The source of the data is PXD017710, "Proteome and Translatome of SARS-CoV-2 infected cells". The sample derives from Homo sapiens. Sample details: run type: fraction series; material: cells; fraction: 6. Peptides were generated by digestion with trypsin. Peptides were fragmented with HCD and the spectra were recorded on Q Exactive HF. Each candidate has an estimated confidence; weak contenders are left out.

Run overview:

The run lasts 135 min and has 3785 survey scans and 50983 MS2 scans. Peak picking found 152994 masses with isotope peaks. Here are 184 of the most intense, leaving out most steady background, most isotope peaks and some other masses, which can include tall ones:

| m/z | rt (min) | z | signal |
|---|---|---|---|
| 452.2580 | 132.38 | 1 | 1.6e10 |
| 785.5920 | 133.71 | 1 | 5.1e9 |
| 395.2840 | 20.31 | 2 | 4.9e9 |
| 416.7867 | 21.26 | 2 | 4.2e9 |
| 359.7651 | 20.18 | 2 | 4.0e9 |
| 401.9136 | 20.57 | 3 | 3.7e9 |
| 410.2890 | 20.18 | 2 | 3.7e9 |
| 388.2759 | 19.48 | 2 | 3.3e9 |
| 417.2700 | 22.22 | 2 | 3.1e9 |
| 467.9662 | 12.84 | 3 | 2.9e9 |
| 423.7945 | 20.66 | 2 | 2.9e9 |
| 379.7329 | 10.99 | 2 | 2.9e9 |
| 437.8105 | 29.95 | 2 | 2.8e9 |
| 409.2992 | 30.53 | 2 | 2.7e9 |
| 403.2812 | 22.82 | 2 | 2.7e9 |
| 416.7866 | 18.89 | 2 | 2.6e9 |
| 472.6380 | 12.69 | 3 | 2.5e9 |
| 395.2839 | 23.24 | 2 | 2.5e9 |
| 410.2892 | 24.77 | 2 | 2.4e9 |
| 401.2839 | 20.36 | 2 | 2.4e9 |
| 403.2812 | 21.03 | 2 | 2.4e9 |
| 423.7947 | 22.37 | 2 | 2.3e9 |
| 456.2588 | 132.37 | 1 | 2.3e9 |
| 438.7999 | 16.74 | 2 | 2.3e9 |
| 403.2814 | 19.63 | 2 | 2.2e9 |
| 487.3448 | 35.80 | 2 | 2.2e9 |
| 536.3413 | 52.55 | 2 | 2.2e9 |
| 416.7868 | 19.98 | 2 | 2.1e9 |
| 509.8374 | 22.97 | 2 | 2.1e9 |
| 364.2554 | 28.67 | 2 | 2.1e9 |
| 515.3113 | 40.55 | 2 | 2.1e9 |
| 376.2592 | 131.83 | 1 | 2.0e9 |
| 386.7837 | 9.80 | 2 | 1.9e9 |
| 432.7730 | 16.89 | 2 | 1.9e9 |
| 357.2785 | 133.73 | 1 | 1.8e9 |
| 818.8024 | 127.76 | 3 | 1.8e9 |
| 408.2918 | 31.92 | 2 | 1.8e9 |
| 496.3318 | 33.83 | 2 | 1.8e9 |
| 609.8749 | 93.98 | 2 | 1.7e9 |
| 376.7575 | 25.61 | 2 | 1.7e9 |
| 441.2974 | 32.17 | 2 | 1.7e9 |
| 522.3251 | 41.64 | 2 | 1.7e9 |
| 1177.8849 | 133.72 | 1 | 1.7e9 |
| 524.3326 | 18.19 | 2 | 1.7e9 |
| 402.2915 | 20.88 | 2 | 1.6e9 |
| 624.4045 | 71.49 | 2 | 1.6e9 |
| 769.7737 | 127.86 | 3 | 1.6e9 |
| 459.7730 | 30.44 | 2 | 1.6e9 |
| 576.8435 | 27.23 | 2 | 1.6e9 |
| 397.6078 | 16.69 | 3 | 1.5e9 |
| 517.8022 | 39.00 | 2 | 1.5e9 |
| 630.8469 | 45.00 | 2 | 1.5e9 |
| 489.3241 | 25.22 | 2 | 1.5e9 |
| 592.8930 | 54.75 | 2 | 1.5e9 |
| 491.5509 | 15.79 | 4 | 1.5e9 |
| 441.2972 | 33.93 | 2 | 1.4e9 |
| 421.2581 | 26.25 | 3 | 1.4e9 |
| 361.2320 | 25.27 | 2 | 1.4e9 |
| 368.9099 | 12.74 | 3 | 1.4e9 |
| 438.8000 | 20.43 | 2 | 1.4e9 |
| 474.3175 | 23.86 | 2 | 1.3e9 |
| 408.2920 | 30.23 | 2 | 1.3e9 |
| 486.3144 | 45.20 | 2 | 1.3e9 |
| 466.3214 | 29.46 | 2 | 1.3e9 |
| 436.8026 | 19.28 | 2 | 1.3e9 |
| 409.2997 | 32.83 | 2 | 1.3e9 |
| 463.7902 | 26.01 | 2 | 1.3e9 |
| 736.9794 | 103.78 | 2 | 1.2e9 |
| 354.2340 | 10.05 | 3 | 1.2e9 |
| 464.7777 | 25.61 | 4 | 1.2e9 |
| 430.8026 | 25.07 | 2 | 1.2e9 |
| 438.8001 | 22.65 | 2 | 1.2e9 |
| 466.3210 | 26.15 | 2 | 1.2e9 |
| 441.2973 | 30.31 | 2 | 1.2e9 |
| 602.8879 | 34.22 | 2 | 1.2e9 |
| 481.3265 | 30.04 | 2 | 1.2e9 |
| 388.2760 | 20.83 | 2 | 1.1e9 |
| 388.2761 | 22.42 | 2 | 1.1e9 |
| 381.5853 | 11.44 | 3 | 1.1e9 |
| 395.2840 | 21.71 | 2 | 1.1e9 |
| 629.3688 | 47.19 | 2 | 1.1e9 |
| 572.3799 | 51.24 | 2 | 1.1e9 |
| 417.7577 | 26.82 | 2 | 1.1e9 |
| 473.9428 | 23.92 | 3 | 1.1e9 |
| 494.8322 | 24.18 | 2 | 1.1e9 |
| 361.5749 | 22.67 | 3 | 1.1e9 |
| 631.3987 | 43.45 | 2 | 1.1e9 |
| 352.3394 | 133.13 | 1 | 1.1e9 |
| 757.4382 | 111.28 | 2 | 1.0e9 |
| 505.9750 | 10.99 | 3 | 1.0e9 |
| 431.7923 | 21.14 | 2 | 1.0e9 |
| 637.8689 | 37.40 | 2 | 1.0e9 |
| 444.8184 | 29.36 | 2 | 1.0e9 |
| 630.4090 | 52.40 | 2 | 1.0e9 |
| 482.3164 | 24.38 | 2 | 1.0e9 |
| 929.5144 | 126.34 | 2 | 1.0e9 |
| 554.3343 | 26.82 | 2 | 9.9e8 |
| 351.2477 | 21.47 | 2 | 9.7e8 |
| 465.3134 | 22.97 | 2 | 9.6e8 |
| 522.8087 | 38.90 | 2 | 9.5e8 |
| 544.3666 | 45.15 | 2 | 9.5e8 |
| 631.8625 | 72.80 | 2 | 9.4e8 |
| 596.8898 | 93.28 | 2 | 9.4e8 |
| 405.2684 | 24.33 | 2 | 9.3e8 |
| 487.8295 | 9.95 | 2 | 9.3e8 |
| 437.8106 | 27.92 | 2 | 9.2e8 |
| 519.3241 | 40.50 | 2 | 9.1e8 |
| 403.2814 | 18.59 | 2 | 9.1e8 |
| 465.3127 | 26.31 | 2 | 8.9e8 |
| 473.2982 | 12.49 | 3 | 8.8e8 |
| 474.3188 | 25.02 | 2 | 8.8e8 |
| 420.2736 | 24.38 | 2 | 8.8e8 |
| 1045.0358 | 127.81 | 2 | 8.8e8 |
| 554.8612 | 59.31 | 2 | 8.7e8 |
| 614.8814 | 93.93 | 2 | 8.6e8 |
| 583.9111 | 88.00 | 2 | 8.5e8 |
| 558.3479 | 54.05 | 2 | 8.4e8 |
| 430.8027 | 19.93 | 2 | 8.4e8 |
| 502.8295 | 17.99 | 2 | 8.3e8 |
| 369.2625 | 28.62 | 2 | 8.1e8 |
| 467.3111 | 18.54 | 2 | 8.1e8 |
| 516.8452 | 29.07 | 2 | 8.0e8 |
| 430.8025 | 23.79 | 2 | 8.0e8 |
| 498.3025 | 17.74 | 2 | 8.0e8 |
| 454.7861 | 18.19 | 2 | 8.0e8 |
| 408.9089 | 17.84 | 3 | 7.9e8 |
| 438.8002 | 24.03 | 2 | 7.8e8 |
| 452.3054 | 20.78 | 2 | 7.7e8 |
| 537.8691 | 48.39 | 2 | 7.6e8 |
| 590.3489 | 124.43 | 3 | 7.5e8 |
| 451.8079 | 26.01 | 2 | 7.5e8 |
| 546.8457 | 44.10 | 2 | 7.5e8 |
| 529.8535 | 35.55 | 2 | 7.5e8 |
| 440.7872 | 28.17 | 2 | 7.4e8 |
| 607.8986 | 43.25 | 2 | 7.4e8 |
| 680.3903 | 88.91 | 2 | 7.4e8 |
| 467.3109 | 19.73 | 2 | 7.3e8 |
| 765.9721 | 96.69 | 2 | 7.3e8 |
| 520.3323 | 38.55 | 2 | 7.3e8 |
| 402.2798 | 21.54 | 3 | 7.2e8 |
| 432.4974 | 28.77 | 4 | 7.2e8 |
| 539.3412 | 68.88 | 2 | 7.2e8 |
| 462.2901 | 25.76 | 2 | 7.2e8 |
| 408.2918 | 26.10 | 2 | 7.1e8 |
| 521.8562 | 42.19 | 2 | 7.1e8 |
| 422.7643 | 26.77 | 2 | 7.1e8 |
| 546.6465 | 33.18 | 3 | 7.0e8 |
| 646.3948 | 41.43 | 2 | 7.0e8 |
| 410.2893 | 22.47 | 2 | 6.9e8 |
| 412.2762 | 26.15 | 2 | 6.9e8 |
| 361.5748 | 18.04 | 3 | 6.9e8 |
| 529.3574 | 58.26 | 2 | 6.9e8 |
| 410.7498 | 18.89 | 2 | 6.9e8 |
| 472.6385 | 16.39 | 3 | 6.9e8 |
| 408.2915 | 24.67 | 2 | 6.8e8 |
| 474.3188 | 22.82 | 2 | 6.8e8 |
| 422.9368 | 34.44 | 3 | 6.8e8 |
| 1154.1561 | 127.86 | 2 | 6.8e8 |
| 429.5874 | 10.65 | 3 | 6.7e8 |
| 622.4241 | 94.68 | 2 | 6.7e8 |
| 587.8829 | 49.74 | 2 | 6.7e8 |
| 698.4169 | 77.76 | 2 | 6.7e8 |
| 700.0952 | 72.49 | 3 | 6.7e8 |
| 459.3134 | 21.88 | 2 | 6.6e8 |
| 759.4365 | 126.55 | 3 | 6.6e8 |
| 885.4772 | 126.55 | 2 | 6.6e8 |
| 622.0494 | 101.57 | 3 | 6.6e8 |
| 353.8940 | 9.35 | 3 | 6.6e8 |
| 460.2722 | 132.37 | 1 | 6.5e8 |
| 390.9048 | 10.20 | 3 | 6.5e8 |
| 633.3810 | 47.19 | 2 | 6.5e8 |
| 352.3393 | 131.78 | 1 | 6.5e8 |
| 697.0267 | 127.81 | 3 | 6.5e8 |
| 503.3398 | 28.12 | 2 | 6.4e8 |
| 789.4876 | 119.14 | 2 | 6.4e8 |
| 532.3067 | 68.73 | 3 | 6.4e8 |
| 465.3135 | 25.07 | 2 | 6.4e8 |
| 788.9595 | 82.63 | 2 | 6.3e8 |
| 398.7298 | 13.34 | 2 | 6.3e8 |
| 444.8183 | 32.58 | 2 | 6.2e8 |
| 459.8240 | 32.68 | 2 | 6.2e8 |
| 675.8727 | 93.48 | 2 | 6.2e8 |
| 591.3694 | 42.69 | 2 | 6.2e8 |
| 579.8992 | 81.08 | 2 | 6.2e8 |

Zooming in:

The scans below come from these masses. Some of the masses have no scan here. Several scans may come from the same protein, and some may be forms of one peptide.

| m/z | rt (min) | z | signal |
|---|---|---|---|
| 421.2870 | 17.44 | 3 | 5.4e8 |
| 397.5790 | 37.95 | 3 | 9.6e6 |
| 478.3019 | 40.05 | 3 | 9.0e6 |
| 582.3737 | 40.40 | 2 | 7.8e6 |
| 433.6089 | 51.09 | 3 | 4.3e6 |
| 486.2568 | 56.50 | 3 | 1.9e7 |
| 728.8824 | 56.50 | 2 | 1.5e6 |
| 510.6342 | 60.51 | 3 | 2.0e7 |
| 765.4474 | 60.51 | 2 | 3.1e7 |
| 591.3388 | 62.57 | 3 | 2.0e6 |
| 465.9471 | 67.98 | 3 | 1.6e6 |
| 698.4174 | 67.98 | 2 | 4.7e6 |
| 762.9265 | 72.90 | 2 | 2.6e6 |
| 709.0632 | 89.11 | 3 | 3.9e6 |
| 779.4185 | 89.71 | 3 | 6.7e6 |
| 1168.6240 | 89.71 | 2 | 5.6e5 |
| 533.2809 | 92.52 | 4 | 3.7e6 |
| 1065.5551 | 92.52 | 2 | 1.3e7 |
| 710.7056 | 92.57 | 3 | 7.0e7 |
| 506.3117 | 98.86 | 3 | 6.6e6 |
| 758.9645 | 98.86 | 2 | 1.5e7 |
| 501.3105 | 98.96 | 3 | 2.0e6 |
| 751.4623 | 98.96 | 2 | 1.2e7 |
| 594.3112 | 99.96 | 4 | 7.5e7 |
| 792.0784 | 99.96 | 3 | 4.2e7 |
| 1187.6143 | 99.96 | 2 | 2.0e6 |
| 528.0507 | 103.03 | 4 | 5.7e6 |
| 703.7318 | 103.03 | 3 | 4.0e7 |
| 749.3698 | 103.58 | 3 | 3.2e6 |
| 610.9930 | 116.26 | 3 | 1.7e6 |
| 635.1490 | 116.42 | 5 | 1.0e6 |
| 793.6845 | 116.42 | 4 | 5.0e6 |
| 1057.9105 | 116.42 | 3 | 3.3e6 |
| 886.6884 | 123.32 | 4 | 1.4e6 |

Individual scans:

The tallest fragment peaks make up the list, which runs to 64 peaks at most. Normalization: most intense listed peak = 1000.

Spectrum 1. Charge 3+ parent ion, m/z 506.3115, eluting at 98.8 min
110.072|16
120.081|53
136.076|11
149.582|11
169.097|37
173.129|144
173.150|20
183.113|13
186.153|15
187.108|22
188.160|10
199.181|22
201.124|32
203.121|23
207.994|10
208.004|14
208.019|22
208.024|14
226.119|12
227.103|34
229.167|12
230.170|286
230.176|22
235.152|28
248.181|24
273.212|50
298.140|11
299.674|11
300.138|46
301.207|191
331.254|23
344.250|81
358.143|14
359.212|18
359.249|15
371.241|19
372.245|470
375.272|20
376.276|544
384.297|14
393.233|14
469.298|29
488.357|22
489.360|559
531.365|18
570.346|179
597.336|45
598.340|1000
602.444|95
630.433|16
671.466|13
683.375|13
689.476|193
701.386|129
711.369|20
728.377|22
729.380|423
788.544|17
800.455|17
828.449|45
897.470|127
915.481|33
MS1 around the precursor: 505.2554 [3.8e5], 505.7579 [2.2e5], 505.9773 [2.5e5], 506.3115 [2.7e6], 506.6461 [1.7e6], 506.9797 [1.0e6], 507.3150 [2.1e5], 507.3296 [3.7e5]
Assignments: 376.276 y_1, 489.360 y_2, 602.444 y_3, 689.476 y_4, 788.544 y_5, 301.207 b_1, 372.245 b_2, 469.298 b_3, 598.340 b_4, 729.380 b_5, 828.449 b_6, 915.481 b_7, 359.249 y_1-NH3, 671.466 y_4-H2O, 711.369 b_5-H2O, 897.470 b_7-H2O, 273.212 a_1, 344.250 a_2, 570.346 a_4, 701.386 a_5, 800.455 a_6, 169.097 internal AP, 173.129 internal SL-CO, 183.113 internal SL-H2O, 187.108 internal VS, 201.124 internal SL, 227.103 internal PE, 298.140 internal APE, 358.143 internal PEM, 230.170 whole tag
Proposed peptide: (+229.16)-AAPEMVSLLK(+229.16) (confidence 99%)
Protein: Glutaryl-CoA dehydrogenase, mitochondrial (GCDH, Q92947)

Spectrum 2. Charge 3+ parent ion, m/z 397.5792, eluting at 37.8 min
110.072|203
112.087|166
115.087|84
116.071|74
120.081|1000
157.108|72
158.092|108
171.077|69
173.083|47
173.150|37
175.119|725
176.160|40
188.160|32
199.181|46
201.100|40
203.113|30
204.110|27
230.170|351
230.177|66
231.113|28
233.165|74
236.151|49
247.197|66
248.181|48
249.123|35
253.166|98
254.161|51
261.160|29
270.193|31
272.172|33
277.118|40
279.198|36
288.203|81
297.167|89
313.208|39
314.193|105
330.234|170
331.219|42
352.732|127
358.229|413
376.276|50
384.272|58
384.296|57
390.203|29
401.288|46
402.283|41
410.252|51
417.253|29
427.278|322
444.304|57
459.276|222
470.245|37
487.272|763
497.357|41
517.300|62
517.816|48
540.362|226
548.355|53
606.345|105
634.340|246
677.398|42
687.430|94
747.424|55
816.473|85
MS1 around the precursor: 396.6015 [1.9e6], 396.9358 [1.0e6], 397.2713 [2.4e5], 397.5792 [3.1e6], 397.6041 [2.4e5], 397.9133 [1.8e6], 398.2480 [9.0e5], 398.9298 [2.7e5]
Assignments: 175.119 y_1, 331.219 y_2, 444.304 y_3, 279.198 y_4++, 352.732 y_5++, 417.253 y_6++, 358.229 b_1, 487.272 b_2, 634.340 b_3, 747.424 b_4, 157.108 y_1-H2O, 158.092 y_1-NH3, 313.208 y_2-H2O, 314.193 y_2-NH3, 427.278 y_3-NH3, 540.362 y_4-NH3, 687.430 y_5-NH3, 816.473 y_6-NH3, 470.245 b_2-NH3, 330.234 a_1, 459.276 a_2, 606.345 a_3, 233.165 internal FL-CO, 249.123 internal EF-CO, 261.160 internal FL, 270.193 internal LR, 277.118 internal EF, 390.203 internal EFL, 112.087 imm(R-NH3), 120.081 imm(F), 230.170 whole tag
Proposed peptide: (+229.16)-QEFLLRR (confidence 95%)
Protein: Neutral alpha-glucosidase AB (GANAB, Q14697)

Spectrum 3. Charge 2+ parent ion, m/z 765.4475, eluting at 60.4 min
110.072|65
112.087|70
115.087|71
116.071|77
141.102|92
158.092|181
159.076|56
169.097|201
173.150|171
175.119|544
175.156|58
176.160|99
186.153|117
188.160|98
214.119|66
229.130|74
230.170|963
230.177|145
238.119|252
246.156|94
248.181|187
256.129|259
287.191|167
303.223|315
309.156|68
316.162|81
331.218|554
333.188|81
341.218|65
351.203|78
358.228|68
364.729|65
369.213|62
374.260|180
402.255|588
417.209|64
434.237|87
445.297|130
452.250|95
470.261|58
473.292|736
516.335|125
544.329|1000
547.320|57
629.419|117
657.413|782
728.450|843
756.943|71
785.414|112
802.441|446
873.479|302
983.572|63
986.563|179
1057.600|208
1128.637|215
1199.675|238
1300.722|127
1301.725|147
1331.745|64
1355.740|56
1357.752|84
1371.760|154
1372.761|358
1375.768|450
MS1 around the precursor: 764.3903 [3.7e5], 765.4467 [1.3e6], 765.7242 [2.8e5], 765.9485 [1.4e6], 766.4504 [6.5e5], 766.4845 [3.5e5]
Assignments: 175.119 y_1, 246.156 y_2, 333.188 y_3, 434.237 y_4, 547.320 y_5, 802.441 y_8, 873.479 y_9, 986.563 y_10, 1057.600 y_11, 1128.637 y_12, 1199.675 y_13, 331.218 b_1, 402.255 b_2, 473.292 b_3, 544.329 b_4, 657.413 b_5, 728.450 b_6, 983.572 b_9, 158.092 y_1-NH3, 229.130 y_2-NH3, 316.162 y_3-NH3, 417.209 y_4-NH3, 785.414 y_8-NH3, 303.223 a_1, 374.260 a_2, 445.297 a_3, 516.335 a_4, 629.419 a_5, 141.102 internal AP-CO, 159.076 internal AS, 169.097 internal AP, 214.119 internal AAA, 238.119 internal PAS-H2O, 256.129 internal PAS, 369.213 internal PASL, 470.261 internal PASLT, 112.087 imm(R-NH3), 230.170 whole tag
Proposed peptide: (+229.16)-TAAALAPASLTSAR (confidence 99%)
Protein: Serine/arginine repetitive matrix protein 2 (SRRM2, Q9UQ35)

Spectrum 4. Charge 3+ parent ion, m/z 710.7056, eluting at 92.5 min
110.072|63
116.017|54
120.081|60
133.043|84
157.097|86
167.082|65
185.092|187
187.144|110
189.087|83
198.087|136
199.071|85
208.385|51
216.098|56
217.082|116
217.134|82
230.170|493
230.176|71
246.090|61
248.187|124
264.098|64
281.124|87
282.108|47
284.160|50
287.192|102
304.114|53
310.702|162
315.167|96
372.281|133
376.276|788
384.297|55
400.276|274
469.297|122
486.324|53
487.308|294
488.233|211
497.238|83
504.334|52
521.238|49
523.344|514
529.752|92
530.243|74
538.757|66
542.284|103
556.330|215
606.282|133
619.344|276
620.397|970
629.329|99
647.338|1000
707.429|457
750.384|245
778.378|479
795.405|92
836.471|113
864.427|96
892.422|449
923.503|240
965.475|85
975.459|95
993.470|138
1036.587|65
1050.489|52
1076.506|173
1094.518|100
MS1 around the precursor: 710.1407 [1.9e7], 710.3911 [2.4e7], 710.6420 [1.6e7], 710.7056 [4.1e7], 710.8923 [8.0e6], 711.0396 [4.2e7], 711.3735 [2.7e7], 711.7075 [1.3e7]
Assignments: 376.276 y_1, 523.344 y_2, 620.397 y_3, 310.702 y_3++, 707.429 y_4, 836.471 y_5, 923.503 y_6, 1036.587 y_7, 287.192 b_1, 400.276 b_2, 487.308 b_3, 647.338 b_4, 778.378 b_5, 892.422 b_6, 993.470 b_7, 1094.518 b_8, 469.297 b_3-H2O, 629.329 b_4-H2O, 975.459 b_7-H2O, 1076.506 b_8-H2O, 372.281 a_2, 619.344 a_4, 750.384 a_5, 864.427 a_6, 965.475 a_7, 157.097 internal SP-CO, 167.082 internal SP-H2O, 185.092 internal SP, 189.087 internal SE-CO, 198.087 internal NT-H2O, 199.071 internal SE-H2O, 216.098 internal NT, 217.082 internal SE, 246.090 internal MN, 304.114 internal SES, 120.081 imm(F), 133.043 imm(C(cam)), 230.170 whole tag
Proposed peptide: (+229.16)-GISC(+57.02)MNTTLSESPFK(+229.16) (confidence 99%)
Protein: Inorganic pyrophosphatase (PPA1, Q15181)

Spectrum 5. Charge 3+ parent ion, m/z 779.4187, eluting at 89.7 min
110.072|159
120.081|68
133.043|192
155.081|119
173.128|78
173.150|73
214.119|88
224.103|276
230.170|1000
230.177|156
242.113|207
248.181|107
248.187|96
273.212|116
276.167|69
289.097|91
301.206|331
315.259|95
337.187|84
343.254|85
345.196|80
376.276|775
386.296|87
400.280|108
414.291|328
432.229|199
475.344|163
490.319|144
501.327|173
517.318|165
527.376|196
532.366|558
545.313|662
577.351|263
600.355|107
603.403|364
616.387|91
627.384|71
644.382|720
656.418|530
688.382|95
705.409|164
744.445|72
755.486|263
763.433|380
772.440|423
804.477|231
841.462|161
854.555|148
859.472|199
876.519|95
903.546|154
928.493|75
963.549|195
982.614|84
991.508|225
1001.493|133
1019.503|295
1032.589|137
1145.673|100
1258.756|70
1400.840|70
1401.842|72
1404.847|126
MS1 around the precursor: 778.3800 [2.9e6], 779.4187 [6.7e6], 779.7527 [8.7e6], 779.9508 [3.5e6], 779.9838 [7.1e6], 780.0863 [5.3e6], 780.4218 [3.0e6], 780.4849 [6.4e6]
Assignments: 376.276 y_1, 475.344 y_2, 532.366 y_3, 603.403 y_4, 763.433 y_5, 876.519 y_6, 963.549 y_7, 345.196 b_1, 432.229 b_2, 545.313 b_3, 644.382 b_4, 772.440 b_5, 859.472 b_6, 1019.503 b_7, 841.462 b_6-H2O, 1001.493 b_7-H2O, 517.318 a_3, 616.387 a_4, 744.445 a_5, 991.508 a_7, 155.081 internal PG, 224.103 internal PGS-H2O, 242.113 internal PGS, 289.097 internal C(+57.02)AG, 133.043 imm(C(cam)), 230.170 whole tag
Proposed peptide: (+229.16)-DSLVQSC(+57.02)PGSLSLC(+57.02)AGVK(+229.16) (confidence 99%)
Protein: Serine/arginine repetitive matrix protein 2 (SRRM2, Q9UQ35)
Probable co-eluting peptide: (+229.16)-ALLEVVQSGGK(+229.16), charge 2, m/z 779.98; its peaks: 414.291 b_2, 490.319 y_3, 527.376 b_3, 577.351 y_4, 656.418 b_4, 705.409 y_5, 755.486 b_5, 804.477 y_6, 854.555 b_6, 903.546 y_7, 982.614 b_7, 1032.589 y_8, 1145.673 y_9, 1258.756 y_10

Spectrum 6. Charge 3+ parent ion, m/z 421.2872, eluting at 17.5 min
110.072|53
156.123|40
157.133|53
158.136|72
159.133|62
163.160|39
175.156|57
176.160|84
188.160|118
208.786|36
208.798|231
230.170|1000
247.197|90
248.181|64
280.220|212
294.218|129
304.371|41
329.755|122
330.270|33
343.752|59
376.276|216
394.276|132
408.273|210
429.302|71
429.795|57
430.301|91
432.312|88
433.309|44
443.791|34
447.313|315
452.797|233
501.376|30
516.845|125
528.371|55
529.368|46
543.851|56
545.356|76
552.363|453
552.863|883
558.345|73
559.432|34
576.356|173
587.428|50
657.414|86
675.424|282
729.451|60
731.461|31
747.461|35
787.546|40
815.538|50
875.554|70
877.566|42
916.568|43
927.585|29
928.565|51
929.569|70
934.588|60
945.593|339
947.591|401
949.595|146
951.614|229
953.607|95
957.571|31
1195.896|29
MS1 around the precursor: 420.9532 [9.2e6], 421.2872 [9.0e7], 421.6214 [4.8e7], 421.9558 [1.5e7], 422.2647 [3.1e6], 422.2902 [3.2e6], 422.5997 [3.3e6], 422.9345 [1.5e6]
Assignments: no ion series assigned
Proposed peptide: no reliable match

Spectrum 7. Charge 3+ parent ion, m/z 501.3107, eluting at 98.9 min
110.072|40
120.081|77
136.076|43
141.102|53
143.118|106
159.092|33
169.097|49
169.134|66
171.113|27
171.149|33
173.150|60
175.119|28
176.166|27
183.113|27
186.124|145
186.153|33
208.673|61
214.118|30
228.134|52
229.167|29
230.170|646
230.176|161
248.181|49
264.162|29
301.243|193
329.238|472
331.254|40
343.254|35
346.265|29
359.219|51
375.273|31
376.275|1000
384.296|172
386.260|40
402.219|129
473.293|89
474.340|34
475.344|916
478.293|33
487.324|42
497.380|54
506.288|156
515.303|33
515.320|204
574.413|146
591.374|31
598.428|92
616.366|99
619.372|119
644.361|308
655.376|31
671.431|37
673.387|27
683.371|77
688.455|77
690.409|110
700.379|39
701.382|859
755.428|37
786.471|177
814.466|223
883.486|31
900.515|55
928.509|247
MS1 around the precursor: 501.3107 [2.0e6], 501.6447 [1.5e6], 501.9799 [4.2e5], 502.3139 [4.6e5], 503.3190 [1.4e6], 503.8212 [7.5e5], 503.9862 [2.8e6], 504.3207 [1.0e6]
Assignments: 376.275 y_1, 475.344 y_2, 574.413 y_3, 688.455 y_4, 329.238 b_1, 515.320 b_2, 644.361 b_3, 701.382 b_4, 814.466 b_5, 928.509 b_6, 671.431 y_4-NH3, 683.371 b_4-H2O, 301.243 a_1, 487.324 a_2, 616.366 a_3, 673.387 a_4, 786.471 a_5, 900.515 a_6, 143.118 internal GL-CO, 171.113 internal GL, 186.124 internal NV-CO, 214.118 internal NV, 228.134 internal LN, 159.092 imm(W), 230.170 whole tag
Proposed peptide: (+229.16)-VWEGLNVVK(+229.16) (confidence 99%)
Protein: Nucleoside diphosphate kinase B (NME2, P22392) (or a close relative)

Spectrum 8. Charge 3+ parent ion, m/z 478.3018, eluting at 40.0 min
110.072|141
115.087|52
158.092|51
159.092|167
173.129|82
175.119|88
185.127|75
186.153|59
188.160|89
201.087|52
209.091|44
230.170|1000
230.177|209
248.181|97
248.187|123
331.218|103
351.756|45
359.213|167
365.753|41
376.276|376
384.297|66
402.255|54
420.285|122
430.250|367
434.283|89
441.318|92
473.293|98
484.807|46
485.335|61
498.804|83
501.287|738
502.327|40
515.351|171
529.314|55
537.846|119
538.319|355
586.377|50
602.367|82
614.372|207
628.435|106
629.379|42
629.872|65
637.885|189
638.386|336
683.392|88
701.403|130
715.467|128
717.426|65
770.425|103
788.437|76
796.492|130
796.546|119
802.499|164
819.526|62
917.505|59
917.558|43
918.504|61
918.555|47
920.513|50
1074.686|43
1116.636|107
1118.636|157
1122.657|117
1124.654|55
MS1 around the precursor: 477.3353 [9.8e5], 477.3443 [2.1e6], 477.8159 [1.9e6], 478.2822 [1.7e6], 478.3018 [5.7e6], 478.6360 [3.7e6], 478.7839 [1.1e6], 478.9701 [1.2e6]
Assignments: 376.276 y_1, 819.526 y_5, 502.327 y_7++, 1074.686 y_8, 537.846 y_8++, 359.213 b_1, 430.250 b_2, 501.287 b_3, 614.372 b_4, 701.403 b_5, 788.437 b_6, 529.314 b_8++, 515.351 y_2-NH3, 628.435 y_3-NH3, 715.467 y_4-NH3, 802.499 y_5-NH3, 683.392 b_5-H2O, 770.425 b_6-H2O, 331.218 a_1, 402.255 a_2, 473.293 a_3, 586.377 a_4, 230.170 whole tag
Proposed peptide: (+229.16)-EAAISSLRK(+229.16) (confidence 99%)
Protein: Golgin subfamily A member 4 (GOLGA4, Q13439)

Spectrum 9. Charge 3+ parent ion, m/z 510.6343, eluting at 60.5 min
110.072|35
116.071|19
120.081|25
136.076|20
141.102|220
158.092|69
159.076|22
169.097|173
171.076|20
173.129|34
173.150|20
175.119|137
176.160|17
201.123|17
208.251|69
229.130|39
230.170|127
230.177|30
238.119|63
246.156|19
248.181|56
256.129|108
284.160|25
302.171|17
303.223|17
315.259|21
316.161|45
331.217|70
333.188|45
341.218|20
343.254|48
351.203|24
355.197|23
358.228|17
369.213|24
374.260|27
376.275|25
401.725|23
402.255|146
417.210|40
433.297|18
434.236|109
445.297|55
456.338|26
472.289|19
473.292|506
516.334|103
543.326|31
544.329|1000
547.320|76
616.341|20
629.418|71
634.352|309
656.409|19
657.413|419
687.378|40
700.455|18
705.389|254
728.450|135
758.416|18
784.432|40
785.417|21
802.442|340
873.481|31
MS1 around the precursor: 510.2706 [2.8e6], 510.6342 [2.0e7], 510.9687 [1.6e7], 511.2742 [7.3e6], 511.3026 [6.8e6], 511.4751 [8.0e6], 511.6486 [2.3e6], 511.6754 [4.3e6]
Same neutral mass as scan 3, at another charge and at about the same time. Recurring here: scan 3's b_6, y_1, y_2, y_3, y_4, y_5, y_8 and y_9.
Assignments: 175.119 y_1, 246.156 y_2, 333.188 y_3, 434.236 y_4, 547.320 y_5, 634.352 y_6, 705.389 y_7, 802.442 y_8, 401.725 y_8++, 873.481 y_9, 331.217 b_1, 402.255 b_2, 473.292 b_3, 544.329 b_4, 657.413 b_5, 728.450 b_6, 158.092 y_1-NH3, 229.130 y_2-NH3, 316.161 y_3-NH3, 417.210 y_4-NH3, 616.341 y_6-H2O, 687.378 y_7-H2O, 784.432 y_8-H2O, 785.417 y_8-NH3, 303.223 a_1, 374.260 a_2, 445.297 a_3, 516.334 a_4, 629.418 a_5, 700.455 a_6, 141.102 internal AP-CO, 159.076 internal AS, 169.097 internal AP, 173.129 internal SL-CO, 201.123 internal SL, 238.119 internal PAS-H2O, 256.129 internal PAS, 284.160 internal SLT-H2O, 302.171 internal SLT, 369.213 internal PASL, 230.170 whole tag
Proposed peptide: (+229.16)-TAAALAPASLTSAR (confidence 99%)
Protein: Serine/arginine repetitive matrix protein 2 (SRRM2, Q9UQ35)

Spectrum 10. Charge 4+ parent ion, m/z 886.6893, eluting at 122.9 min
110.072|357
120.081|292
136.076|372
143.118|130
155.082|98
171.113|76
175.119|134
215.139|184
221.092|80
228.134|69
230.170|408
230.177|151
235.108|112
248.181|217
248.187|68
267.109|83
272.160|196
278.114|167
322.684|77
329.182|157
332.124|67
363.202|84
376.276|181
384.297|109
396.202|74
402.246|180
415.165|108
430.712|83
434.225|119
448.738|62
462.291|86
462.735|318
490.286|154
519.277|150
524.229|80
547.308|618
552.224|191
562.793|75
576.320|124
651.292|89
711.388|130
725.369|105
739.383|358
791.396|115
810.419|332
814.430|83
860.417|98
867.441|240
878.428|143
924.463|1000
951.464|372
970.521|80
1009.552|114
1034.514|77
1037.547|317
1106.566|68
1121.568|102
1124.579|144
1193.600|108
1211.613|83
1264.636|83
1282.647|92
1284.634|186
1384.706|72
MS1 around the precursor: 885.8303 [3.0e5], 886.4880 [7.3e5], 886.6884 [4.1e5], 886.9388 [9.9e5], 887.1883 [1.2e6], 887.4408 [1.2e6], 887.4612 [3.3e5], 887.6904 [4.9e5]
Assignments: 175.119 y_1, 402.246 y_3, 725.369 y_6, 951.464 y_8, 1121.568 y_10, 1284.634 y_11, 490.286 b_2, 547.308 b_3, 791.396 b_5, 878.428 b_6, 1034.514 b_8, 814.430 b_6-CH4SO, 860.417 b_6-H2O, 970.521 b_8-CH4SO, 462.291 a_2, 415.165 internal PGME, 552.224 internal PGMEH, 651.292 internal PGMEHV, 110.072 imm(H), 120.081 imm(F), 136.076 imm(Y), 230.170 whole tag
Proposed peptide: (+229.16)-PYGPM(+15.99)SVGLDFSLPGMEHVYGIPEHADNLR (confidence 90%)
Protein: Neutral alpha-glucosidase AB (GANAB, Q14697)

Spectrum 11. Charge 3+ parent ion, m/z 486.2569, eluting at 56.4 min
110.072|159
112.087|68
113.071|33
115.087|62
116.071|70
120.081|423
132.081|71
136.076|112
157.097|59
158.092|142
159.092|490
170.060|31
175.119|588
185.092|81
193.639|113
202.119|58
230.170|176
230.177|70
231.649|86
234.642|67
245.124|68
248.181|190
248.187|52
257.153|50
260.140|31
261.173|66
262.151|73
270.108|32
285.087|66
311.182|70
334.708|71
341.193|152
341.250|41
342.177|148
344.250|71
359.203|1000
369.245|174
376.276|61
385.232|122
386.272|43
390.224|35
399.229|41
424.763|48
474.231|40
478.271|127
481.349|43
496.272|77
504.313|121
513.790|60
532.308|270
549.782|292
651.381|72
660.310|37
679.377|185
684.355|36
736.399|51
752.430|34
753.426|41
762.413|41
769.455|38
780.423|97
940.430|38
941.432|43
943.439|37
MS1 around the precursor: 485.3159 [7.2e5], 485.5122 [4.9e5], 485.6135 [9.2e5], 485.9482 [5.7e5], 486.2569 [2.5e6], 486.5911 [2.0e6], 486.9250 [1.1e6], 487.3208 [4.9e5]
Assignments: 175.119 y_1, 262.151 y_2, 359.203 y_3, 474.231 y_4, 660.310 y_5, 386.272 b_1, 193.639 b_1++, 399.229 b_4++, 549.782 b_6++, 158.092 y_1-NH3, 245.124 y_2-NH3, 341.193 y_3-H2O, 342.177 y_3-NH3, 532.308 b_2-NH3, 679.377 b_3-NH3, 780.423 b_4-NH3, 390.224 b_4-H2O++, 157.097 internal PS-CO, 185.092 internal PS, 112.087 imm(R-NH3), 120.081 imm(F), 136.076 imm(Y), 159.092 imm(W), 230.170 whole tag
Proposed peptide: (+229.16)-RYFTWDPSR (confidence 99%)
Protein: Neutral alpha-glucosidase AB (GANAB, Q14697)

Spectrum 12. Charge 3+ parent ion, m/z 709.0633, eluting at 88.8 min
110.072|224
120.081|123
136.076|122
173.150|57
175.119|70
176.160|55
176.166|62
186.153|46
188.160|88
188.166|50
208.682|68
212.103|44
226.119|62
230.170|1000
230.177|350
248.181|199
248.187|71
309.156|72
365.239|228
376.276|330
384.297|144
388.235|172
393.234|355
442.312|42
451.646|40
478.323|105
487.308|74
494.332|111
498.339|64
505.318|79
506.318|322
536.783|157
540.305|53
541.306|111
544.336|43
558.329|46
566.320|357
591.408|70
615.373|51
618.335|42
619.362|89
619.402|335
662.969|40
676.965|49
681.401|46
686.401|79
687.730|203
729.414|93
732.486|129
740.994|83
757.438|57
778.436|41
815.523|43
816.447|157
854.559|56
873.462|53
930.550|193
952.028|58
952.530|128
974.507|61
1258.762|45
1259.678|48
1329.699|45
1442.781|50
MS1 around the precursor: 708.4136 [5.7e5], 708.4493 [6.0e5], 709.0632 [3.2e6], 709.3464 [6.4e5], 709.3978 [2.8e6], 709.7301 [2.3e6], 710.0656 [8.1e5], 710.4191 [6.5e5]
Assignments: 376.276 y_1, 505.318 y_2, 619.362 y_3, 388.235 y_4++, 566.320 y_7++, 393.234 b_1, 506.318 b_2, 619.402 b_3, 732.486 b_4, 487.308 y_2-H2O, 873.462 y_5-NH3, 1329.699 y_9-CH4SO, 1442.781 y_10-CH4SO, 815.523 b_5-CH4SO, 930.550 b_6-CH4SO, 365.239 a_1, 478.323 a_2, 591.408 a_3, 687.730 precursor-CH4SO+++, 136.076 imm(Y), 230.170 whole tag
Proposed peptide: (+229.16)-YLLLM(+15.99)DLQDRNEK(+229.16) (confidence 99%)
Protein: NADP-dependent malic enzyme (ME1, P48163)

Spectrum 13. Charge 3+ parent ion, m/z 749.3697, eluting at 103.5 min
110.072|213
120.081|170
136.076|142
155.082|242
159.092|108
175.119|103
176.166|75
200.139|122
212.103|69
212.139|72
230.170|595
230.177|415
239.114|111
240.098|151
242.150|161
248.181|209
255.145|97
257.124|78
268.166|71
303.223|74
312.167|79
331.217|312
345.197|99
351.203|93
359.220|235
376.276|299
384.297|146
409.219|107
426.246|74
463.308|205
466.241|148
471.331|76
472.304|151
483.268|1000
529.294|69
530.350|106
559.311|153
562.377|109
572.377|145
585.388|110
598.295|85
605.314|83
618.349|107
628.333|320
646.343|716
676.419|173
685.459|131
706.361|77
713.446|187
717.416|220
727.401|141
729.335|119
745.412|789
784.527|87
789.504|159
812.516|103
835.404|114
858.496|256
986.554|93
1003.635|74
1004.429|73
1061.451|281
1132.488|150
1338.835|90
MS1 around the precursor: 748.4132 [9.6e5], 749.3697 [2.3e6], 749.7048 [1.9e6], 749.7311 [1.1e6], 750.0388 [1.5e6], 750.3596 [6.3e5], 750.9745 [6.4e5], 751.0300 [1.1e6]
Assignments: 175.119 y_1, 426.246 y_4, 483.268 y_5, 598.295 y_6, 729.335 y_7, 1004.429 y_10, 1061.451 y_11, 1132.488 y_12, 331.217 b_1, 559.311 b_3, 646.343 b_4, 745.412 b_5, 858.496 b_6, 986.554 b_7, 255.145 y_2-NH3, 312.167 y_3-NH3, 409.219 y_4-NH3, 466.241 y_5-NH3, 628.333 b_4-H2O, 727.401 b_5-H2O, 303.223 a_1, 618.349 a_4, 717.416 a_5, 155.082 internal GP, 212.103 internal GPG, 242.150 internal LQ, 257.124 internal QQ, 230.170 whole tag
Proposed peptide: (+229.16)-TPMSVLQQAGGSMMDGPGPR (confidence 99%)
Protein: Serine/arginine repetitive matrix protein 2 (SRRM2, Q9UQ35)

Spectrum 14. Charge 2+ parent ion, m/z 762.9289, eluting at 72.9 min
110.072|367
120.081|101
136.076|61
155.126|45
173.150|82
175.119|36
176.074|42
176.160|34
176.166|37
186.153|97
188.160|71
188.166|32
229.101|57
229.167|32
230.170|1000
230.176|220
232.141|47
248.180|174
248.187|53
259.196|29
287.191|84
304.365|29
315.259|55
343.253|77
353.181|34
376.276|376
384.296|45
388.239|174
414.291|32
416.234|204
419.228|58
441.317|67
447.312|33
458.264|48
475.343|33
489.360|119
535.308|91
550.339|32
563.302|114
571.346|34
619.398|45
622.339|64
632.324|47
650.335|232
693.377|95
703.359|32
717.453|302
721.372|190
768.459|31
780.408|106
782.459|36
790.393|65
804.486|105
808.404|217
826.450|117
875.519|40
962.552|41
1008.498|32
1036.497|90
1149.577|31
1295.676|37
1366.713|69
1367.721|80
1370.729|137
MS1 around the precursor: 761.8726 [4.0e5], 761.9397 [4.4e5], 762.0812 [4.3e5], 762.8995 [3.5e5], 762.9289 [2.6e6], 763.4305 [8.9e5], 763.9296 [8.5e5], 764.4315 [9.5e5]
Assignments: 376.276 y_1, 489.360 y_2, 717.453 y_4, 804.486 y_5, 875.519 y_6, 962.552 y_7, 287.191 b_1, 416.234 b_2, 563.302 b_3, 650.335 b_4, 721.372 b_5, 808.404 b_6, 1036.497 b_8, 1149.577 b_9, 632.324 b_4-H2O, 703.359 b_5-H2O, 790.393 b_6-H2O, 259.196 a_1, 388.239 a_2, 535.308 a_3, 622.339 a_4, 693.377 a_5, 780.408 a_6, 1008.498 a_8, 229.101 internal PM, 120.081 imm(F), 230.170 whole tag
Proposed peptide: (+229.16)-GEFSASPMLK(+229.16) (confidence 99%)
Protein: Serine/arginine repetitive matrix protein 2 (SRRM2, Q9UQ35)

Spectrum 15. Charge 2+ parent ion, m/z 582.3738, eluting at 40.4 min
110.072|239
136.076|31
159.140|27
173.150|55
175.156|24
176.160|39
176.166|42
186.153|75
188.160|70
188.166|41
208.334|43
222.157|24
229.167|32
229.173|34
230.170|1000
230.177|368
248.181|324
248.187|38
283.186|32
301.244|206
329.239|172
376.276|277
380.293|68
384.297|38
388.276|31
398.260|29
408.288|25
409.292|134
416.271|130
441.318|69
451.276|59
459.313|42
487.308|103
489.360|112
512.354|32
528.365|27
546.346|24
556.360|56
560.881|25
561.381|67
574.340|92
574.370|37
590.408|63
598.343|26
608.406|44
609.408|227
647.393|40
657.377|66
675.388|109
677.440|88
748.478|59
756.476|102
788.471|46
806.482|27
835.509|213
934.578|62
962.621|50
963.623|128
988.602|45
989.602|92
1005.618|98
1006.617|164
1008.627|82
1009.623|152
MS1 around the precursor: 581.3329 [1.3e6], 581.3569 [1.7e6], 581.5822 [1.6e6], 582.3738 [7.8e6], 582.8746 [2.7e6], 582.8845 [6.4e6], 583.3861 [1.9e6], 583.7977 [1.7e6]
Assignments: 376.276 y_1, 489.360 y_2, 590.408 y_3, 677.440 y_4, 748.478 y_5, 835.509 y_6, 329.239 b_1, 416.271 b_2, 487.308 b_3, 574.340 b_4, 675.388 b_5, 788.471 b_6, 398.260 b_2-H2O, 657.377 b_5-H2O, 301.244 a_1, 388.276 a_2, 459.313 a_3, 546.346 a_4, 647.393 a_5, 230.170 whole tag
Proposed peptide: (+229.16)-VSASTLK(+229.16) (confidence 99%)
Protein: Zinc finger protein 638 (ZNF638, Q14966) (or a close relative)

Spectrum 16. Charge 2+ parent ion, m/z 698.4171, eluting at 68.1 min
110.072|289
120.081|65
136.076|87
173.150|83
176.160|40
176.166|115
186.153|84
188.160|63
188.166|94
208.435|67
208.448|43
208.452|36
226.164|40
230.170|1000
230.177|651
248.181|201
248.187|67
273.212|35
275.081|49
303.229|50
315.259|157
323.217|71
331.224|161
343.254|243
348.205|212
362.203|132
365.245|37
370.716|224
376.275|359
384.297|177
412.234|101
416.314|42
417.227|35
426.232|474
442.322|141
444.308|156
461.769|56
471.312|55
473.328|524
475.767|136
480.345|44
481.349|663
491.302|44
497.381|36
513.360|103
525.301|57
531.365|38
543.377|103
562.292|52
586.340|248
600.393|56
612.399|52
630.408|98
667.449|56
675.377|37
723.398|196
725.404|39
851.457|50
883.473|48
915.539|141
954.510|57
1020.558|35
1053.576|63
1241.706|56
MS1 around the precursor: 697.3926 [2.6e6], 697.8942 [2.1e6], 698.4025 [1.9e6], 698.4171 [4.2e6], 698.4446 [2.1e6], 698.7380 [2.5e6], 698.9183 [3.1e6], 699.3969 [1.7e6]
Assignments: 376.275 y_1, 491.302 y_2, 725.404 y_4, 883.473 y_6, 954.510 y_7, 1053.576 y_8, 343.254 b_1, 442.322 b_2, 513.360 b_3, 600.393 b_4, 1020.558 b_8, 315.259 a_1, 120.081 imm(F), 230.170 whole tag
Proposed peptide: (+229.16)-IVASASFDK(+229.16) (confidence 99%)
Protein: Notchless protein homolog 1 (NLE1, Q9NVX2)

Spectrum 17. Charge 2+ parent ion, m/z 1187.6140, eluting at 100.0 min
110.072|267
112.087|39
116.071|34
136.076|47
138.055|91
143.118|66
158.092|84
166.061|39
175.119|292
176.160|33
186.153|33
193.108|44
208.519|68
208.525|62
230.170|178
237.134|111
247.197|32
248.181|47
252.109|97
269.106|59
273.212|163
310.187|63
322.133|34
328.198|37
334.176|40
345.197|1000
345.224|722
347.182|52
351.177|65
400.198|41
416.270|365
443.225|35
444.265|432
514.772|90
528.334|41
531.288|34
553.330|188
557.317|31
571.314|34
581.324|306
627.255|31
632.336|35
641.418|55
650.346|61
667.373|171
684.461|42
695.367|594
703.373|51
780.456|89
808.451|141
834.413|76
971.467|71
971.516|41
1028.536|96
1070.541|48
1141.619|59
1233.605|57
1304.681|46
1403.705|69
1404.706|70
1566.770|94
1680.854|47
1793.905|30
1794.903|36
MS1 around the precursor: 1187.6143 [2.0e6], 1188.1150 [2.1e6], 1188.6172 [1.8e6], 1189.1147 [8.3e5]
Assignments: 175.119 y_1, 345.224 y_3, 531.288 y_5, 632.336 y_6, 703.373 y_7, 834.413 y_8, 971.467 y_9, 1070.541 y_10, 1233.605 y_11, 1403.705 y_13, 1566.770 y_14, 1793.905 y_16, 345.197 b_1, 444.265 b_2, 581.324 b_3, 695.367 b_4, 808.451 b_5, 971.516 b_6, 1028.536 b_7, 1141.619 b_8, 1304.681 b_9, 158.092 y_1-NH3, 328.198 y_3-NH3, 443.225 y_4-NH3, 416.270 a_2, 553.330 a_3, 667.373 a_4, 780.456 a_5, 237.134 internal VH, 252.109 internal HN, 269.106 internal HM, 334.176 internal IYG, 351.177 internal VHN, 400.198 internal YVH, 110.072 imm(H), 112.087 imm(R-NH3), 136.076 imm(Y), 230.170 whole tag, 1404.706 y_13 isotope, 1794.903 y_16 isotope
Proposed peptide: (+229.16)-DVHNIYGLYVHMATADGLR (confidence 99%)
Protein: Neutral alpha-glucosidase AB (GANAB, Q14697)

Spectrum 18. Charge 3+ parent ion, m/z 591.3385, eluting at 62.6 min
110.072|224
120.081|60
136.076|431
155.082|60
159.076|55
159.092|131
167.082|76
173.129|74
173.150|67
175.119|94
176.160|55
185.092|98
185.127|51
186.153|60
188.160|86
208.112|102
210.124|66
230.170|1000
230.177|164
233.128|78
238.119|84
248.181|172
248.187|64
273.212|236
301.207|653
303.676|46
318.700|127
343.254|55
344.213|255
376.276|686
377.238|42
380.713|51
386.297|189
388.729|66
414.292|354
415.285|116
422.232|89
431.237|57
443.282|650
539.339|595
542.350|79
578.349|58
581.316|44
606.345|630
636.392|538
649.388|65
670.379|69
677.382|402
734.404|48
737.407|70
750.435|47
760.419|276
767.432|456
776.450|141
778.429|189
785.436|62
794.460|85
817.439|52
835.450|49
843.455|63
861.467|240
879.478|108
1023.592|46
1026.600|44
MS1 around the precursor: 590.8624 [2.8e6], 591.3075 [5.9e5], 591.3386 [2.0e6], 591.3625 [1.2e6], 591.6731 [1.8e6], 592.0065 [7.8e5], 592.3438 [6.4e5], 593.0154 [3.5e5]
Assignments: 376.276 y_1, 539.339 y_2, 636.392 y_3, 318.700 y_3++, 794.460 y_5, 344.213 b_1, 443.282 b_2, 606.345 b_3, 677.382 b_4, 778.429 b_5, 879.478 b_6, 776.450 y_5-H2O, 388.729 y_5-H2O++, 760.419 b_5-H2O, 861.467 b_6-H2O, 415.285 a_2, 578.349 a_3, 649.388 a_4, 750.435 a_5, 159.076 internal GT, 136.076 imm(Y), 230.170 whole tag
Proposed peptide: (+229.16)-NVYATTVGTPYK(+229.16) (confidence 99%)
Protein: Golgin subfamily A member 4 (GOLGA4, Q13439)

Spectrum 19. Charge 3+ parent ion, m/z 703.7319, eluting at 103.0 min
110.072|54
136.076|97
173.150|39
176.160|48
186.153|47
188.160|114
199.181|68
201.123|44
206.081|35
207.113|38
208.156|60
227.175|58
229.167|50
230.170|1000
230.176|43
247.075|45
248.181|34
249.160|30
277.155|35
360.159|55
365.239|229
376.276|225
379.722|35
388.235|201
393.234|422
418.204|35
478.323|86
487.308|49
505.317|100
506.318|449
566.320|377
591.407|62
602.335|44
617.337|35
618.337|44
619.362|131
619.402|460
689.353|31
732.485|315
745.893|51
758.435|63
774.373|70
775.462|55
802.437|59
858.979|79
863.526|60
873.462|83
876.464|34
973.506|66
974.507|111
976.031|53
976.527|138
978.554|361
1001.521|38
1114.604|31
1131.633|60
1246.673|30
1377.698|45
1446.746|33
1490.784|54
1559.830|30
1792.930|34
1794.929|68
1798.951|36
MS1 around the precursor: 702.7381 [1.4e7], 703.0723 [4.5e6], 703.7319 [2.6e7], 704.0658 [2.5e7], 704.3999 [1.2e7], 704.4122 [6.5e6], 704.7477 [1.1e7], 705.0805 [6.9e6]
Relative to scan 12, this peptide measures about 15.99 Da lighter. The peaks in common include that scan's b_2, b_3, b_4, y_1, y_2, y_3, y_4++ and y_7++.
Assignments: 376.276 y_1, 505.317 y_2, 619.362 y_3, 775.462 y_4, 388.235 y_4++, 1131.633 y_7, 566.320 y_7++, 1377.698 y_9, 689.353 y_9++, 1490.784 y_10, 745.893 y_10++, 802.437 y_11++, 858.979 y_12++, 393.234 b_1, 506.318 b_2, 619.402 b_3, 732.485 b_4, 863.526 b_5, 978.554 b_6, 487.308 y_2-H2O, 602.335 y_3-NH3, 758.435 y_4-NH3, 379.722 y_4-NH3++, 873.462 y_5-NH3, 1001.521 y_6-NH3, 1114.604 y_7-NH3, 365.239 a_1, 478.323 a_2, 591.407 a_3, 199.181 internal LL-CO, 227.175 internal LL, 247.075 internal MD, 360.159 internal LMD, 136.076 imm(Y), 230.170 whole tag
Proposed peptide: (+229.16)-YLLLMDLQDRNEK(+229.16) (confidence 99%)
Protein: NADP-dependent malic enzyme (ME1, P48163)

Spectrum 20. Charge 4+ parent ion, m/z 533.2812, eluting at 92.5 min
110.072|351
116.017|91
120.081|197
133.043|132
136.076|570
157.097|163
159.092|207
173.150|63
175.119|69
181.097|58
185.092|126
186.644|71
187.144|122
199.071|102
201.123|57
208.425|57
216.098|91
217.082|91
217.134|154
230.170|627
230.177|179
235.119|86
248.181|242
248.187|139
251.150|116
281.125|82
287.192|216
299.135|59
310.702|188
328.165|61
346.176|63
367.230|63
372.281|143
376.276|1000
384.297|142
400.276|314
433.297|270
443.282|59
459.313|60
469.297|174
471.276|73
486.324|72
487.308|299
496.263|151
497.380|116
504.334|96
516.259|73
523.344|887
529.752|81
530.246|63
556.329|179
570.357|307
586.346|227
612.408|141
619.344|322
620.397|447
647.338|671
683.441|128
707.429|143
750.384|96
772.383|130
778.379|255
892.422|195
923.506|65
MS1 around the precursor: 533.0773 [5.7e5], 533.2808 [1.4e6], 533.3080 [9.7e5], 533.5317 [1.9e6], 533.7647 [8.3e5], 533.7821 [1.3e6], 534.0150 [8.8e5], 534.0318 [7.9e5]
The same neutral mass as scan 4, at another charge and at about the same time. Recurring here: scan 4's b_5, b_6, y_1, y_2, y_3, y_3++, y_4 and y_6.
Assignments: 376.276 y_1, 523.344 y_2, 620.397 y_3, 310.702 y_3++, 707.429 y_4, 923.506 y_6, 287.192 b_1, 400.276 b_2, 487.308 b_3, 647.338 b_4, 778.379 b_5, 892.422 b_6, 469.297 b_3-H2O, 372.281 a_2, 459.313 a_3, 619.344 a_4, 750.384 a_5, 157.097 internal SP-CO, 185.092 internal SP, 199.071 internal SE-H2O, 201.123 internal IS, 216.098 internal NT, 217.082 internal SE, 120.081 imm(F), 133.043 imm(C(cam)), 230.170 whole tag
Proposed peptide: (+229.16)-GISC(+57.02)MNTTLSESPFK(+229.16) (confidence 99%)
Protein: Inorganic pyrophosphatase (PPA1, Q15181)

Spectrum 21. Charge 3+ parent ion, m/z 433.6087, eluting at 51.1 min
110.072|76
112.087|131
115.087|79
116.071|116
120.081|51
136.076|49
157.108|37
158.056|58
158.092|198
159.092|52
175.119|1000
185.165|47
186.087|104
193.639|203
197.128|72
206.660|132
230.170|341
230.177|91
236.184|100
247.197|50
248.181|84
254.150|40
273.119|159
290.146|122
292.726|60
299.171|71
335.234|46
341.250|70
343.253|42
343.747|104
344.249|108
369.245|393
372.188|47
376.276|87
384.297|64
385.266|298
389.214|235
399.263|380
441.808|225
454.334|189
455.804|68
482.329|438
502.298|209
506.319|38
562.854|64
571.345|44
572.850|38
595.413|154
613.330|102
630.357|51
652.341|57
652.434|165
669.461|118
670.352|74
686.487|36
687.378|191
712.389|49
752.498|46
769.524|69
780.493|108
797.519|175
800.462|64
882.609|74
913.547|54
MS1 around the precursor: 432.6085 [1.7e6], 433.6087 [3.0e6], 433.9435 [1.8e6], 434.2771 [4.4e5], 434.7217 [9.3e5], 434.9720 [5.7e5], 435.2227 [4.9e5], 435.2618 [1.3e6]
Assignments: 175.119 y_1, 290.146 y_2, 389.214 y_3, 502.298 y_4, 630.357 y_5, 687.378 y_6, 800.462 y_7, 913.547 y_8, 193.639 b_1++, 669.461 b_4, 335.234 b_4++, 797.519 b_5, 399.263 b_5++, 455.804 b_6++, 562.854 b_8++, 157.108 y_1-H2O, 158.092 y_1-NH3, 273.119 y_2-NH3, 372.188 y_3-NH3, 613.330 y_5-NH3, 670.352 y_6-NH3, 482.329 b_2-NH3, 595.413 b_3-NH3, 652.434 b_4-NH3, 780.493 b_5-NH3, 769.524 a_5, 186.087 internal GQ, 299.171 internal LGQ, 112.087 imm(R-NH3), 230.170 whole tag
Proposed peptide: (+229.16)-RLLGQIVDR (confidence 99%)
Protein: Far upstream element-binding protein 3 (FUBP3, Q96I24)

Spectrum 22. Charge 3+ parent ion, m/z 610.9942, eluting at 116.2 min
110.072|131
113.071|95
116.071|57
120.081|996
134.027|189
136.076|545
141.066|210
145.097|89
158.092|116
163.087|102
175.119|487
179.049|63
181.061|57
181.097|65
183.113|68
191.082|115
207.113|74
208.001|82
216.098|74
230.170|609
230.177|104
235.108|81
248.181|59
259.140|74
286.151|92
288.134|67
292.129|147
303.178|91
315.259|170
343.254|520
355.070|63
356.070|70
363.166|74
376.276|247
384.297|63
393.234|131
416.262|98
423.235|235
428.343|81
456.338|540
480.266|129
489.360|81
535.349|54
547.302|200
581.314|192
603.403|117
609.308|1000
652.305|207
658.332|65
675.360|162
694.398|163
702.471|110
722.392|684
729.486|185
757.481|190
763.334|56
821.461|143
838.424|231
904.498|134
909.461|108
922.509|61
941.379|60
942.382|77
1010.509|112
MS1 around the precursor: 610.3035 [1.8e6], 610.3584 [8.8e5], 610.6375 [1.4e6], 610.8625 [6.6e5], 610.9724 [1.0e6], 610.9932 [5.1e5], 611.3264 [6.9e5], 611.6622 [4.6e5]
Assignments: 175.119 y_1, 303.178 y_2, 416.262 y_3, 547.302 y_4, 675.360 y_5, 838.424 y_6, 909.461 y_7, 1010.509 y_8, 393.234 b_1, 480.266 b_2, 609.308 b_3, 722.392 b_4, 821.461 b_5, 922.509 b_6, 158.092 y_1-NH3, 286.151 y_2-NH3, 658.332 y_5-NH3, 904.498 b_6-H2O, 581.314 a_3, 694.398 a_4, 207.113 internal AY-CO, 235.108 internal AY, 292.129 internal YQ, 363.166 internal AYQ, 136.076 imm(Y), 230.170 whole tag
Proposed peptide: (+229.16)-YSELVTAYQMLQR (confidence 99%)
Protein: Golgin subfamily A member 4 (GOLGA4, Q13439)

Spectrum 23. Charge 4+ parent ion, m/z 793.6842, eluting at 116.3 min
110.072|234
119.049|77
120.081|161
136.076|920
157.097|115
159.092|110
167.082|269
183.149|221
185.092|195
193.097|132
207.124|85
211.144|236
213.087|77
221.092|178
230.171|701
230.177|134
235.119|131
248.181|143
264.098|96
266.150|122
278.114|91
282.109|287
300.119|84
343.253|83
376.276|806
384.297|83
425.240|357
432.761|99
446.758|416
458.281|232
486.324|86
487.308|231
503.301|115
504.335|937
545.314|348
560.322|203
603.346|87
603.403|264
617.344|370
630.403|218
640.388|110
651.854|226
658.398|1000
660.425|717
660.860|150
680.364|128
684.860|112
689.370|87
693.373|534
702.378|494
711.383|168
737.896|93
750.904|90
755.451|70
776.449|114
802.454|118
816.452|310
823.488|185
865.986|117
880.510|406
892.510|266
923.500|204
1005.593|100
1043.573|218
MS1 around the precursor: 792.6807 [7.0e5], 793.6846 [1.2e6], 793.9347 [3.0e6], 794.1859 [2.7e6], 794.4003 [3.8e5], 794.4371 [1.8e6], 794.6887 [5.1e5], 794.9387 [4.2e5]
Assignments: 376.276 y_1, 504.335 y_2, 603.403 y_3, 660.425 y_4, 823.488 y_5, 880.510 y_6, 1043.573 y_7, 343.253 b_1, 458.281 b_2, 545.314 b_3, 658.398 b_4, 755.451 b_5, 892.510 b_6, 446.758 b_6++, 1005.593 b_7, 503.301 b_7++, 560.322 b_8++, 617.344 b_9++, 660.860 b_10++, 711.383 b_11++, 816.452 b_13++, 865.986 b_14++, 923.500 b_15++, 486.324 y_2-H2O, 487.308 y_2-NH3, 640.388 b_4-H2O, 651.854 b_10-H2O++, 702.378 b_11-H2O++, 750.904 b_12-H2O++, 630.403 a_4, 157.097 internal GV, 167.082 internal PS-H2O, 183.149 internal IP-CO, 185.092 internal PS, 193.097 internal YG-CO, 207.124 internal PH-CO, 211.144 internal IP, 213.087 internal DP, 221.092 internal YG, 235.119 internal PH, 278.114 internal GYG, 282.109 internal DPS-H2O, 300.119 internal DPS, 425.240 internal PLVD, 110.072 imm(H), 136.076 imm(Y), 230.171 whole tag
Proposed peptide: (+229.16)-IDSIPHLNNSTPLVDPSVYGYGVQK(+229.16) (confidence 99%)
Protein: Far upstream element-binding protein 3 (FUBP3, Q96I24)

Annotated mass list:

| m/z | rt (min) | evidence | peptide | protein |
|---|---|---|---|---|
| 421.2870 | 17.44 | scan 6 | unknown | - |
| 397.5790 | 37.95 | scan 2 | (+229.16)-QEFLLRR | GANAB |
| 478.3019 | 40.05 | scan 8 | (+229.16)-EAAISSLRK(+229.16) | GOLGA4 |
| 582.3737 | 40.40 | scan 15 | (+229.16)-VSASTLK(+229.16) | ZNF638 (or a close relative) |
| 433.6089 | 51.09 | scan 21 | (+229.16)-RLLGQIVDR | FUBP3 |
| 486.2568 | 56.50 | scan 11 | (+229.16)-RYFTWDPSR | GANAB |
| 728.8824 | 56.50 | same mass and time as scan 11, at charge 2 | (+229.16)-RYFTWDPSR | GANAB |
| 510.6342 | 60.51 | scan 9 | (+229.16)-TAAALAPASLTSAR | SRRM2 |
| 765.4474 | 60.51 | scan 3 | (+229.16)-TAAALAPASLTSAR | SRRM2 |
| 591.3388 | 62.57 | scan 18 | (+229.16)-NVYATTVGTPYK(+229.16) | GOLGA4 |
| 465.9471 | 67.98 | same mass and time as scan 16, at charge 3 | (+229.16)-IVASASFDK(+229.16) | NLE1 |
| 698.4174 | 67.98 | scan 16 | (+229.16)-IVASASFDK(+229.16) | NLE1 |
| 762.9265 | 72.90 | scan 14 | (+229.16)-GEFSASPMLK(+229.16) | SRRM2 |
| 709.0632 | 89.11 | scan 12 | (+229.16)-YLLLM(+15.99)DLQDRNEK(+229.16) | ME1 |
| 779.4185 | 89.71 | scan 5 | (+229.16)-DSLVQSC(+57.02)PGSLSLC(+57.02)AGVK(+229.16) | SRRM2 |
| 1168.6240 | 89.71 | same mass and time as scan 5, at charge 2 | (+229.16)-DSLVQSC(+57.02)PGSLSLC(+57.02)AGVK(+229.16) | SRRM2 |
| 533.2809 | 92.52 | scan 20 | (+229.16)-GISC(+57.02)MNTTLSESPFK(+229.16) | PPA1 |
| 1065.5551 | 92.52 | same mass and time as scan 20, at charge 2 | (+229.16)-GISC(+57.02)MNTTLSESPFK(+229.16) | PPA1 |
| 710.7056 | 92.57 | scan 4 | (+229.16)-GISC(+57.02)MNTTLSESPFK(+229.16) | PPA1 |
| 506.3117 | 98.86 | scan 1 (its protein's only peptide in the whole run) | (+229.16)-AAPEMVSLLK(+229.16) | GCDH (rests on one peptide) |
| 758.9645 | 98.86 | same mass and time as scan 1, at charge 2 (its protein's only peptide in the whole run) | (+229.16)-AAPEMVSLLK(+229.16) | GCDH (rests on one peptide) |
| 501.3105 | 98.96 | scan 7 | (+229.16)-VWEGLNVVK(+229.16) | NME2 (or a close relative) |
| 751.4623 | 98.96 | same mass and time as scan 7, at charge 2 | (+229.16)-VWEGLNVVK(+229.16) | NME2 (or a close relative) |
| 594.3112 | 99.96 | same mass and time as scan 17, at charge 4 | (+229.16)-DVHNIYGLYVHMATADGLR | GANAB |
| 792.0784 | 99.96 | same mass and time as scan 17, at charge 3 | (+229.16)-DVHNIYGLYVHMATADGLR | GANAB |
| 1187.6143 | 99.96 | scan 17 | (+229.16)-DVHNIYGLYVHMATADGLR | GANAB |
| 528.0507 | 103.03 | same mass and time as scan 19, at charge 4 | (+229.16)-YLLLMDLQDRNEK(+229.16) | ME1 |
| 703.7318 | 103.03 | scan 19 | (+229.16)-YLLLMDLQDRNEK(+229.16) | ME1 |
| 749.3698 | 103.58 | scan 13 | (+229.16)-TPMSVLQQAGGSMMDGPGPR | SRRM2 |
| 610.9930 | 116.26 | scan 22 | (+229.16)-YSELVTAYQMLQR | GOLGA4 |
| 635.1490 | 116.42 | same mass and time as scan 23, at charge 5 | (+229.16)-IDSIPHLNNSTPLVDPSVYGYGVQK(+229.16) | FUBP3 |
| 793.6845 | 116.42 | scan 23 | (+229.16)-IDSIPHLNNSTPLVDPSVYGYGVQK(+229.16) | FUBP3 |
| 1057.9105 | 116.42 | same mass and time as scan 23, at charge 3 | (+229.16)-IDSIPHLNNSTPLVDPSVYGYGVQK(+229.16) | FUBP3 |
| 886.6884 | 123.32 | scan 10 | (+229.16)-PYGPM(+15.99)SVGLDFSLPGMEHVYGIPEHADNLR | GANAB |

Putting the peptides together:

- Scans 2, 10, 11 and 17: 4 peptides of Neutral alpha-glucosidase AB (GANAB, Q14697). These scans cover residues 238-267, 437-445, 570-588 and 858-864 of its 944 residues.
- Scans 3, 5, 9, 13 and 14: 4 peptides of Serine/arginine repetitive matrix protein 2 (SRRM2, Q9UQ35). These scans cover residues 1023-1040, 1119-1128, 2144-2163 and 2357-2370 of its 2752 residues.
- Scans 8, 18 and 22: 3 peptides of Golgin subfamily A member 4 (GOLGA4, Q13439). These scans cover residues 157-169, 1393-1401 and 2146-2157 of its 2230 residues.
- Scans 21 and 23: 2 peptides of Far upstream element-binding protein 3 (FUBP3, Q96I24). These scans cover residues 33-57 and 139-147 of its 572 residues.